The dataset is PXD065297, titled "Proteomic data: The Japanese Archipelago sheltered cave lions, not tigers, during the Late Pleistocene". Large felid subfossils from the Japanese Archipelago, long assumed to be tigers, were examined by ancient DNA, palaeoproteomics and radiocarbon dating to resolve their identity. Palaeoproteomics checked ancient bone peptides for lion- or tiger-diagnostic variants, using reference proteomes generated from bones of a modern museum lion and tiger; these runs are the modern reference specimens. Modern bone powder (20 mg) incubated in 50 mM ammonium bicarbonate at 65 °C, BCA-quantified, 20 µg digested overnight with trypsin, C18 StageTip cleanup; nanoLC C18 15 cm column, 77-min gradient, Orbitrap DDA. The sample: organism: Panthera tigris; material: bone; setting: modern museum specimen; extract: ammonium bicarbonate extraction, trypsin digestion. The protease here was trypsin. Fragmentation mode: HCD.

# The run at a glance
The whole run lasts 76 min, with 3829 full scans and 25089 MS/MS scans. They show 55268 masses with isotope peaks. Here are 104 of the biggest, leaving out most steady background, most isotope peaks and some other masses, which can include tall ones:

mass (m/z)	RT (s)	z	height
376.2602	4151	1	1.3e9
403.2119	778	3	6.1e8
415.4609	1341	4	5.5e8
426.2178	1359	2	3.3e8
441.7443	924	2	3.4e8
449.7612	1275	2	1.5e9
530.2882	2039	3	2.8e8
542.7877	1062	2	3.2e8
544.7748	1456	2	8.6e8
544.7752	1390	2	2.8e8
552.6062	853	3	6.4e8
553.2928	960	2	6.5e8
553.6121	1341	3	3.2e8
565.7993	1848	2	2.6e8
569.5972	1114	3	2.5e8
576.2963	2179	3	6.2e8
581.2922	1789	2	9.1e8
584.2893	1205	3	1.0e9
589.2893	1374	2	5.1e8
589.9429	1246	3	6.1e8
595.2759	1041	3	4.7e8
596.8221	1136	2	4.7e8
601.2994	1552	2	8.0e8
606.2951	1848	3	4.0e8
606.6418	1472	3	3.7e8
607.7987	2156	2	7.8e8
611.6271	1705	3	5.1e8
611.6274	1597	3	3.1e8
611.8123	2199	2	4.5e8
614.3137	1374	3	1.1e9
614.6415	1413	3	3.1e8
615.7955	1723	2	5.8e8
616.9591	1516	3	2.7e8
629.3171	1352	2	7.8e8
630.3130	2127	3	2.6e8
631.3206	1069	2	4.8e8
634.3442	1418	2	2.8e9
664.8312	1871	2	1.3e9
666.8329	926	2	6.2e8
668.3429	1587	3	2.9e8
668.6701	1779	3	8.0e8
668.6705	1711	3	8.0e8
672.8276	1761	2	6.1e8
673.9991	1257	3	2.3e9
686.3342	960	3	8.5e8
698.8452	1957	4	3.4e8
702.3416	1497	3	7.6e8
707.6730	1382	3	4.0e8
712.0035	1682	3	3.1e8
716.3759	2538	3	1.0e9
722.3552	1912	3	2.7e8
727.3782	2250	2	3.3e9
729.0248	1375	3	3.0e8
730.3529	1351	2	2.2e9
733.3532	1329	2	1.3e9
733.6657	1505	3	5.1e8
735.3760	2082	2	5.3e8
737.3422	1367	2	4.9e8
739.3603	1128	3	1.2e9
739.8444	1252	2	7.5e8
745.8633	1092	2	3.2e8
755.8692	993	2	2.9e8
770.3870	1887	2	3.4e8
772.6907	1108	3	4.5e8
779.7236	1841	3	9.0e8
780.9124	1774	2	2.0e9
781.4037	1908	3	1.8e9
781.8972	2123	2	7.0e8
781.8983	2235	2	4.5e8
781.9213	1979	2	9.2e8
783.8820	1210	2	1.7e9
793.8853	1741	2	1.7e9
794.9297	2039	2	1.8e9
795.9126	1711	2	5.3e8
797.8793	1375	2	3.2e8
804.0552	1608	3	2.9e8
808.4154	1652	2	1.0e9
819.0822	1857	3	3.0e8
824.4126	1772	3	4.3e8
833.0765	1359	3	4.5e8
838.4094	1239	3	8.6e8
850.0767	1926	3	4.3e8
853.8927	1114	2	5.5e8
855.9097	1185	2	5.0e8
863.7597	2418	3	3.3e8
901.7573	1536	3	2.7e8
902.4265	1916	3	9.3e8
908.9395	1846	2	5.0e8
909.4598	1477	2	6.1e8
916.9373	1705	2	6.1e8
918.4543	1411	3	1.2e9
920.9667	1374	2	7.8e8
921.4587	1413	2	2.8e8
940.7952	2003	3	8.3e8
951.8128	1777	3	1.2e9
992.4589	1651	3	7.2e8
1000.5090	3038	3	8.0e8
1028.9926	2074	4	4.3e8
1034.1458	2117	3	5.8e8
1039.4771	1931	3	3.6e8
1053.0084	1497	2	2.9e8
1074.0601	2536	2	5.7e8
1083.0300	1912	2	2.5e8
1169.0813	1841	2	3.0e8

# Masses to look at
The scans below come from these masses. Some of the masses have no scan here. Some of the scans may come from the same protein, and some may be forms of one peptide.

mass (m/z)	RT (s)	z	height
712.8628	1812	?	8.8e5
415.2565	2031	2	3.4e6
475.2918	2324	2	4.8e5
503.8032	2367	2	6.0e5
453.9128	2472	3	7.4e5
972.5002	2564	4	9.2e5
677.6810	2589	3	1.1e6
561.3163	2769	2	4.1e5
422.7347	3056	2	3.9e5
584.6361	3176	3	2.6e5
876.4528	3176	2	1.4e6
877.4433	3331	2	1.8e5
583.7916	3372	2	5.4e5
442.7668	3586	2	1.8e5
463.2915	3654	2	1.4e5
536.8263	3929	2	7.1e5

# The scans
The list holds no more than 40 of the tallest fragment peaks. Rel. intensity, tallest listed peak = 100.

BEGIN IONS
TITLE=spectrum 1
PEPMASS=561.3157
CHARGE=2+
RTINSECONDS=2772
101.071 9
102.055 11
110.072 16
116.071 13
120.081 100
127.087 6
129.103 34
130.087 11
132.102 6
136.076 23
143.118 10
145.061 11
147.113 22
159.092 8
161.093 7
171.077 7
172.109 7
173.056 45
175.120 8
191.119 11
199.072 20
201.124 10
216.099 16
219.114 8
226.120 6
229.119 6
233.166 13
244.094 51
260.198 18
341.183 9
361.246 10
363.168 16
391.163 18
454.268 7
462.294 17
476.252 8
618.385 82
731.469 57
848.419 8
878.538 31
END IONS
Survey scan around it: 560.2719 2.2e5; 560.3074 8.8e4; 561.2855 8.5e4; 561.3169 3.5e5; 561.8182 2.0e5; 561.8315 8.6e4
Peak labels: 147.113: y1 +K, 260.198: y2 +L, 361.246: y3 +T, 462.294: y4 +T, 618.385: y6 +GV, 731.469: y7 +L, 878.538: y8 +F, 173.056: b2 +DG, 244.094: b3 +A, 391.163: b4 +F, 129.103: y1-H2O, 130.087: y1-NH3, 145.061: a2, 216.099: a3, 363.168: a4, 191.119: int AF-CO, 201.124: int VT, 219.114: int AF, 120.081: Imm-F
Possible peptides:
1. DGAFLGVTTLK (prob. 0.99)
Protein: Chondroadherin (CHAD, A0A8C9DA67, Panthera leo)

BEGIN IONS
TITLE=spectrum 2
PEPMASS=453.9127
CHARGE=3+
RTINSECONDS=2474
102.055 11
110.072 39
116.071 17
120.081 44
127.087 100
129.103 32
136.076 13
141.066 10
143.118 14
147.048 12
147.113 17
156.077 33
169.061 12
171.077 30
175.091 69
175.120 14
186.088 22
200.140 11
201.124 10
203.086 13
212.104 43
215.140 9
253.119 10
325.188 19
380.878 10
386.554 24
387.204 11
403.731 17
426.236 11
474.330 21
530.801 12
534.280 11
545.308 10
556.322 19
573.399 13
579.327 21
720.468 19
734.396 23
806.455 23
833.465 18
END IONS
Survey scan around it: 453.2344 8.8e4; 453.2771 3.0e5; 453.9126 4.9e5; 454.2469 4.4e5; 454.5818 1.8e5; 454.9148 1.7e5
Peak labels: 156.077: y1 +H, 534.280: y4 +HLQ, 734.396: y6 +SL, 833.465: y7 +V, 530.801: y9++ +NL, 579.327: y10++ +P, 386.554: y10+++, 203.086: b2 +AM, 175.091: a2, 325.188: int PNL, 110.072: Imm-H
Possible peptides:
1. AMPNLVSLHLQH (prob. 0.99)
Protein: Chondroadherin (CHAD, A0A8C9DA67, Panthera leo)

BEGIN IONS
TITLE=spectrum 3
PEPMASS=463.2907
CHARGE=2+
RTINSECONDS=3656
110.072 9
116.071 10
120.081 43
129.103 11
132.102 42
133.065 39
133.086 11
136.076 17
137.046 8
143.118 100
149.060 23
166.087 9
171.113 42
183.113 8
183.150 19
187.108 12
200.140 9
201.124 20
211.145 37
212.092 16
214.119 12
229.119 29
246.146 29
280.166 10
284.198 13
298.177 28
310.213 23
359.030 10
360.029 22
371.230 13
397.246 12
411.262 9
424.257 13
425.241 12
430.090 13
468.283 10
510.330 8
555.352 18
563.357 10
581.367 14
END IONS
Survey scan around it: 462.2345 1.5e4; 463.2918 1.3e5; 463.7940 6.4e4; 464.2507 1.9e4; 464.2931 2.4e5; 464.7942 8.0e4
Peak labels: 132.102: y1 +L, 246.146: y2 +N, 555.352: y5 +PLV, 171.113: b2 +GL, 284.198: b3 +L, 371.230: b4 +S, 468.283: b5 +P, 581.367: b6 +L, 229.119: y2-NH3, 563.357: b6-H2O, 143.118: a2, 183.113: int LS-H2O, 183.150: int PL-CO, 201.124: int LS, 211.145: int PL, 214.119: int VN, 280.166: int LSP-H2O, 298.177: int LSP, 310.213: int PLV, 397.246: int SPLV, 411.262: int LLSP, 424.257: int PLVN
Possible peptides:
1. GLLSPLVNL (prob. 0.99)
Protein: Chondroadherin (CHAD, A0A8C9DA67, Panthera leo)

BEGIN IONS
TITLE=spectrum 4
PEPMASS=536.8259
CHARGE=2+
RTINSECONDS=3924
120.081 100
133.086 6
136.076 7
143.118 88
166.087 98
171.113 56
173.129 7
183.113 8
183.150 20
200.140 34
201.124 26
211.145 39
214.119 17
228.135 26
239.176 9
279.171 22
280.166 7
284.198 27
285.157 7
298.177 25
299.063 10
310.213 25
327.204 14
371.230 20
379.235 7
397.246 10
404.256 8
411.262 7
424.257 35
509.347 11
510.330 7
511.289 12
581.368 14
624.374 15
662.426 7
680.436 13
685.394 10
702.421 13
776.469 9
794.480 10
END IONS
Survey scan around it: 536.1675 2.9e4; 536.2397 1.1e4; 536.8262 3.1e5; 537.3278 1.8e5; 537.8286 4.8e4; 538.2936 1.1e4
Compared with scan 3, this peptide measures about 147.07 Da heavier. Recurring here: scan 3's b2, b3, b4 and b6. Moved by the same mass: that scan's y1 to 279.171 (y2 here), y5 to 702.421 (y6 here).
Peak labels: 166.087: y1 +F, 279.171: y2 +L, 702.421: y6, 171.113: b2 +GL, 284.198: b3 +L, 371.230: b4 +S, 581.368: b6 +PL, 680.436: b7 +V, 794.480: b8 +N, 685.394: y6-NH3, 662.426: b7-H2O, 776.469: b8-H2O, 143.118: a2, 173.129: int LS-CO, 183.113: int LS-H2O, 183.150: int PL-CO, 200.140: int NL-CO, 201.124: int LS, 211.145: int PL, 214.119: int VN, 228.135: int NL, 280.166: int LSP-H2O, 298.177: int LSP, 310.213: int PLV, 327.204: int LVN, 397.246: int SPLV, 411.262: int LLSP, 424.257: int PLVN, 120.081: Imm-F
Possible peptides:
1. GLLSPLVNLF (prob. 0.99)
Protein: Chondroadherin (CHAD, A0A8C9DA67, Panthera leo)

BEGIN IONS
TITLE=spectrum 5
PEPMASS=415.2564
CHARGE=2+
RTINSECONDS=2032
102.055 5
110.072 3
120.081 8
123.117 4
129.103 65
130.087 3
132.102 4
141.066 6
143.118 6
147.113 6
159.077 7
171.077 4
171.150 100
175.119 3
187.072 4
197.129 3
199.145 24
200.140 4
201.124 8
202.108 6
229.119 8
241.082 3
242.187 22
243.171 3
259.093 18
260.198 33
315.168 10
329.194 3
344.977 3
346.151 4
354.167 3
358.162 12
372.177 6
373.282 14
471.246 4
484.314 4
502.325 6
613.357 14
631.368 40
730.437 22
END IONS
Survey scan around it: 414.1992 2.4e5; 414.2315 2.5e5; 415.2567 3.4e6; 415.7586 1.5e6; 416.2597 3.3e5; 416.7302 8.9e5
Peak labels: 132.102: y1 +L, 260.198: y2 +K, 373.282: y3 +L, 502.325: y4 +E, 631.368: y5 +E, 730.437: y6 +V, 199.145: b2 +VV, 242.187: y2-H2O, 243.171: y2-NH3, 484.314: y4-H2O, 613.357: y5-H2O, 171.150: a2, 201.124: int VE-CO, 229.119: int VE, 241.082: int EE-H2O, 259.093: int EE, 354.167: int EEL-H2O, 358.162: int VEE, 372.177: int EEL, 471.246: int VEEL, 102.055: Imm-E
Possible peptides:
1. VVEELKL (prob. 0.99)
Protein: Chondroadherin (CHAD, A0A8C9DA67, Panthera leo)

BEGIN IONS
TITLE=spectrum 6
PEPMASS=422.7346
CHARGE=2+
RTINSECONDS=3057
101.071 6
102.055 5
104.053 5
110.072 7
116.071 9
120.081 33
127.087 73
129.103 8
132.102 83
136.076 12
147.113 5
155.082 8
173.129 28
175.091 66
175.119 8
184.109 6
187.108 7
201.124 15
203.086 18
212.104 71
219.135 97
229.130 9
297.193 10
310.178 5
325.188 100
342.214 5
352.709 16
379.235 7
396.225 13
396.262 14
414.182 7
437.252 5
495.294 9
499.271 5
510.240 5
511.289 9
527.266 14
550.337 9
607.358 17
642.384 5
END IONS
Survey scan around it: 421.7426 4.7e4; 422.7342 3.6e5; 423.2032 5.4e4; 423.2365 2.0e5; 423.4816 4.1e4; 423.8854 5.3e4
Peak labels: 132.102: y1 +L, 219.135: y2 +S, 642.384: y6, 203.086: b2 +AM, 414.182: b4 +PN, 527.266: b5 +L, 201.124: y2-H2O, 510.240: b5-NH3, 175.091: a2, 499.271: a5, 325.188: int PNL, 511.289: int PNLVS, 104.053: Imm-M
Possible peptides:
1. AMPNLVSL (prob. 0.99)
Protein: Chondroadherin (CHAD, A0A8C9DA67, Panthera leo)

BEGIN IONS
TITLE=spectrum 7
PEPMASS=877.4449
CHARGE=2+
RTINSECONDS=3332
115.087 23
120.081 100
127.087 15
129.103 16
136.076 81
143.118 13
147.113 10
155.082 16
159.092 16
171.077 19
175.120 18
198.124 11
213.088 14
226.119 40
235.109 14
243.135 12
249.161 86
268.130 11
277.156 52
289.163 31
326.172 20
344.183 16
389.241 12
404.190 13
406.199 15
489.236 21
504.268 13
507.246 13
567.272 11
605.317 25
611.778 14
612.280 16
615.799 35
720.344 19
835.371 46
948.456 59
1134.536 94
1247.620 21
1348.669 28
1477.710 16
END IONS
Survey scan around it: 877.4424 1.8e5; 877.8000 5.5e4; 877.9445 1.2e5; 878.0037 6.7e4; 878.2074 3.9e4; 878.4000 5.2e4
Peak labels: 147.113: y1 +K, 389.241: y3 +LE, 504.268: y4 +N(+0.98), 605.317: y5 +T, 720.344: y6 +N(+0.98), 835.371: y7 +D, 948.456: y8 +L, 1134.536: y9 +W, 1247.620: y10 +L, 1348.669: y11 +T, 1477.710: y12 +E, 277.156: b2 +YL, 406.199: b3 +E, 507.246: b4 +T, 129.103: y1-H2O, 615.799: y10-NH3++, 489.236: b4-H2O, 249.161: a2, 243.135: int LE, 326.172: int LET-H2O, 344.183: int LET, 136.076: Imm-Y, 159.092: Imm-W
Possible peptides:
1. YLETLWLDN(+0.98)TN(+0.98)LEK (prob. 0.90)
Protein: Chondroadherin (CHAD, A0A8C9DA67, Panthera leo)

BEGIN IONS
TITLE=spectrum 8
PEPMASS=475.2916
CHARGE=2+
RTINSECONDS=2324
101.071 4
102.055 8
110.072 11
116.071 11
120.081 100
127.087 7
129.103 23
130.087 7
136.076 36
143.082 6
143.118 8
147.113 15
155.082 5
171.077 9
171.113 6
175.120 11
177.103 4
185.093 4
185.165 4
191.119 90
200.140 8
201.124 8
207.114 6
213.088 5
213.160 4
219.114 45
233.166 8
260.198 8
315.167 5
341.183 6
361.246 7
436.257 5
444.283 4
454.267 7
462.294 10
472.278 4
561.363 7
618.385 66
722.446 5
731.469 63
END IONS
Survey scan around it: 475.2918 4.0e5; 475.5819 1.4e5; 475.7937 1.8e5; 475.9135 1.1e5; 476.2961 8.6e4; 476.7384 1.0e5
Against scan 1, the neutral mass is about 172.05 Da lighter. Recurring here: that scan's y1, y2, y3, y4, y6 and y7. Shifted by that mass: scan 1's b4 to 219.114 (b2 here).
Peak labels: 147.113: y1 +K, 260.198: y2 +L, 361.246: y3 +T, 462.294: y4 +T, 561.363: y5 +V, 618.385: y6 +G, 731.469: y7 +L, 219.114: b2 +AF, 129.103: y1-H2O, 130.087: y1-NH3, 444.283: y4-H2O, 191.119: a2, 143.118: int LG-CO, 171.113: int LG, 201.124: int VT, 120.081: Imm-F
Possible peptides:
1. AFLGVTTLK (prob. 0.99)
Protein: Chondroadherin (CHAD, A0A8C9DA67, Panthera leo)

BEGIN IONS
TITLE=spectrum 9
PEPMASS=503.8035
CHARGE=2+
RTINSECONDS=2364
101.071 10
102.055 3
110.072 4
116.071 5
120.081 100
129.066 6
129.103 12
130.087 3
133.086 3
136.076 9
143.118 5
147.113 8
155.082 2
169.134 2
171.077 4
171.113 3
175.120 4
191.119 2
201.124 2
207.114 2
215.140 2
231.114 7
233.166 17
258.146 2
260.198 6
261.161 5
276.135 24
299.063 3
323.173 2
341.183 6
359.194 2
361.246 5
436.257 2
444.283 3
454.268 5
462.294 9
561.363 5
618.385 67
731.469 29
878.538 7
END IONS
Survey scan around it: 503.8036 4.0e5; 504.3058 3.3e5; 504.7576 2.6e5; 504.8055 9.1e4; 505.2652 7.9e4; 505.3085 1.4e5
Relative to scan 8, the neutral mass is about 57.02 Da heavier. Shared peaks include that scan's y1, y2, y3, y4, y5, y6 and y7. Moved by the same mass: that scan's b2 to 276.135 (b3 here).
Peak labels: 147.113: y1 +K, 260.198: y2 +L, 361.246: y3 +T, 462.294: y4 +T, 561.363: y5 +V, 618.385: y6 +G, 731.469: y7 +L, 878.538: y8 +F, 129.066: b2 +GA, 276.135: b3 +F, 129.103: y1-H2O, 130.087: y1-NH3, 444.283: y4-H2O, 101.071: a2, 143.118: int LG-CO, 171.113: int LG, 201.124: int VT, 215.140: int TL, 233.166: int FL-CO, 258.146: int GVT, 261.161: int FL, 359.194: int GVTT, 120.081: Imm-F
Possible peptides:
1. GAFLGVTTLK (prob. 0.99)
Protein: Chondroadherin (CHAD, A0A8C9DA67, Panthera leo)

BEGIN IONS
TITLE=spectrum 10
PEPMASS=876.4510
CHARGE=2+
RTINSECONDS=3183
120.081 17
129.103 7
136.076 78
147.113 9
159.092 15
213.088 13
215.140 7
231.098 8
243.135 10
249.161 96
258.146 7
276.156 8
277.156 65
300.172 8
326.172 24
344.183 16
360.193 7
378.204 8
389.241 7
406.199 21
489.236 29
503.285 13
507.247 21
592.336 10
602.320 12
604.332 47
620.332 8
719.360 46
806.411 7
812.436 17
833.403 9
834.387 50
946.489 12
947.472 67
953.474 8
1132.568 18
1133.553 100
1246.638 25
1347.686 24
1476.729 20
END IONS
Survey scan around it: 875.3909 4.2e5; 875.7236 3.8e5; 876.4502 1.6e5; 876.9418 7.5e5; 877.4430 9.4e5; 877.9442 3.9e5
Relative to scan 7, this peptide measures about 1.99 Da lighter. Shared peaks include scan 7's b2, b3, b4, y1 and y3. Shifted by that mass: scan 7's y7 to 833.403, y8 to 946.489, y9 to 1132.568.
Peak labels: 147.113: y1 +K, 276.156: y2 +E, 389.241: y3 +L, 503.285: y4 +N, 604.332: y5 +T, 833.403: y7 +DN, 946.489: y8 +L, 1132.568: y9 +W, 277.156: b2 +YL, 406.199: b3 +E, 507.247: b4 +T, 620.332: b5 +L, 806.411: b6 +W, 129.103: y1-H2O, 258.146: y2-H2O, 489.236: b4-H2O, 602.320: b5-H2O, 249.161: a2, 378.204: a3, 592.336: a5, 213.088: int ET-H2O, 215.140: int TL, 231.098: int ET, 243.135: int LE, 300.172: int LW, 326.172: int LET-H2O, 344.183: int LET, 136.076: Imm-Y, 159.092: Imm-W
Possible peptides:
1. YLETLWLDNTNLEK (prob. 0.98)
Protein: Chondroadherin (CHAD, A0A8C9DA67, Panthera leo)

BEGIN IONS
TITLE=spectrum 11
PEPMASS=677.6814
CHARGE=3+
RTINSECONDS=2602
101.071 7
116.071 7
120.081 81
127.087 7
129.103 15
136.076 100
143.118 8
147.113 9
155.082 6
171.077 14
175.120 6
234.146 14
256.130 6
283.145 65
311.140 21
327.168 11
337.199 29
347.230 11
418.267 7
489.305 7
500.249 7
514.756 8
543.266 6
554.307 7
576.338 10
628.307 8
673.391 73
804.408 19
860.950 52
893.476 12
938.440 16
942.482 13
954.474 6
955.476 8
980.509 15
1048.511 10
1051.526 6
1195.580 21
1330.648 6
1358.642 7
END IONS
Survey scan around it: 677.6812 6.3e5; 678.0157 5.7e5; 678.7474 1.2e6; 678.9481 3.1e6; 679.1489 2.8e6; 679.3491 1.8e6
Peak labels: 147.113: y1 +K, 234.146: y2 +S, 347.230: y3 +L, 418.267: y4 +A, 489.305: y5 +A, 576.338: y6 +S, 673.391: y7 +P, 337.199: y7++, 893.476: y9 +GY, 980.509: y10 +S, 804.408: y15++, 860.950: y16++ +L, 942.482: y17++ +Y, 311.140: b2 +FY, 938.440: b7, 1051.526: b8 +L, 1195.580: b10 +SG, 1358.642: b11 +Y, 129.103: y1-H2O, 283.145: a2, 1330.648: a11, 256.130: int PSA, 327.168: int PSAA, 500.249: int LDRN(+0.98), 101.071: Imm-Q, 120.081: Imm-F, 136.076: Imm-Y
Possible peptides:
1. FYLDRN(+0.98)QLSGYPSAALSK (prob. 0.50)
2. FYLDRNQ(+0.98)LSGYPSAALSK (prob. 0.45)
Too few site-determining ions to place the modification firmly.
Protein: Chondroadherin (CHAD, A0A8C9DA67, Panthera leo)

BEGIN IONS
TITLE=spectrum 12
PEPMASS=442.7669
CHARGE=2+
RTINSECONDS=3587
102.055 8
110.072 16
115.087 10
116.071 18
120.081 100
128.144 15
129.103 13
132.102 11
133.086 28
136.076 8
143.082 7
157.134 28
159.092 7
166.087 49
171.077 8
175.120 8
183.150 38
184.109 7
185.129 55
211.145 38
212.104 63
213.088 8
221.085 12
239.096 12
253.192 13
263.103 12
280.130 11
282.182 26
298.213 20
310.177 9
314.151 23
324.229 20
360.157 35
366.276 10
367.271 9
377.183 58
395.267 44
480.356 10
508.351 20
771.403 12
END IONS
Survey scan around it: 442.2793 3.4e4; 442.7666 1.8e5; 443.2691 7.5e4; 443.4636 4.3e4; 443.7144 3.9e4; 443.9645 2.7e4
Peak labels: 166.087: y1 +F, 280.130: y2 +N, 377.183: y3 +P, 185.129: b2 +IA, 298.213: b3 +L, 395.267: b4 +P, 508.351: b5 +L, 263.103: y2-NH3, 360.157: y3-NH3, 157.134: a2, 367.271: a4, 480.356: a5, 183.150: int LP-CO, 184.109: int PN-CO, 211.145: int LP, 212.104: int PN, 282.182: int ALP, 324.229: int LPL, 120.081: Imm-F
Possible peptides:
1. IALPLPNF (prob. 0.99)
Protein: Vimentin (VIM, A0A8C8XHH9, Panthera leo)

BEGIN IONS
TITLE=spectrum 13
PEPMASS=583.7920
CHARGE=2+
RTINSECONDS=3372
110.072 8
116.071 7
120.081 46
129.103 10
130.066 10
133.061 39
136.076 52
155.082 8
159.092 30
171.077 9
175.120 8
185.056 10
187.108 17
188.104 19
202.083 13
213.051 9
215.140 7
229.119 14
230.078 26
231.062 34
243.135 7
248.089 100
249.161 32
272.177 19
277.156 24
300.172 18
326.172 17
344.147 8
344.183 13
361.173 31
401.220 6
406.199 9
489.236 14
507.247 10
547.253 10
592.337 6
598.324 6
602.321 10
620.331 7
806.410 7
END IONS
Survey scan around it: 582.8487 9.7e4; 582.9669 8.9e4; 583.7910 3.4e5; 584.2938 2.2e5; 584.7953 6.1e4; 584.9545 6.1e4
Compared with scan 10, the neutral mass is about 585.32 Da lighter. Shared peaks include scan 10's b2, b3, b4, b5 and b6. Shifted by that mass: that scan's y7 to 248.089 (y2 here), y8 to 361.173 (y3 here), y9 to 547.253 (y4 here).
Peak labels: 133.061: y1 +N, 248.089: y2 +D, 361.173: y3 +L, 547.253: y4 +W, 277.156: b2 +YL, 406.199: b3 +E, 507.247: b4 +T, 620.331: b5 +L, 806.410: b6 +W, 230.078: y2-H2O, 231.062: y2-NH3, 344.147: y3-NH3, 489.236: b4-H2O, 602.321: b5-H2O, 249.161: a2, 592.337: a5, 215.140: int TL, 229.119: int LD, 243.135: int LE, 272.177: int LW-CO, 300.172: int LW, 326.172: int LET-H2O, 344.183: int LET, 401.220: int TLW, 136.076: Imm-Y, 159.092: Imm-W
Possible peptides:
1. YLETLWLDN (prob. 0.99)
Protein: Chondroadherin (CHAD, A0A8C9DA67, Panthera leo)

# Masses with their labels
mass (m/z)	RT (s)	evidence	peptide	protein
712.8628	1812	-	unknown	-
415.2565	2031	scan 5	VVEELKL	CHAD
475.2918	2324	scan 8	AFLGVTTLK	CHAD
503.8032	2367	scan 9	GAFLGVTTLK	CHAD
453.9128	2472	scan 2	AMPNLVSLHLQH	CHAD
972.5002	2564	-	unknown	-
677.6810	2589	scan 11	FYLDRN(+0.98)QLSGYPSAALSK (site uncertain)	CHAD
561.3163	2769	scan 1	DGAFLGVTTLK	CHAD
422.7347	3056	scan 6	AMPNLVSL	CHAD
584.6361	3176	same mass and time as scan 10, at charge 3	YLETLWLDNTNLEK	CHAD
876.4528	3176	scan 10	YLETLWLDNTNLEK	CHAD
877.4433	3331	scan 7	YLETLWLDN(+0.98)TN(+0.98)LEK	CHAD
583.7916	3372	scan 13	YLETLWLDN	CHAD
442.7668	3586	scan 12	IALPLPNF	VIM
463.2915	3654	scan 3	GLLSPLVNL	CHAD
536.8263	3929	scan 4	GLLSPLVNLF	CHAD

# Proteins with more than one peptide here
- Scans 1, 2, 3, 4, 5, 6, 7, 8, 9, 10, 11 and 13: 11 peptides of Chondroadherin (CHAD, A0A8C9DA67, Panthera leo). These scans cover residues 73-84, 141-150, 200-217, 220-226, 245-258 and 261-271 of its 359 residues.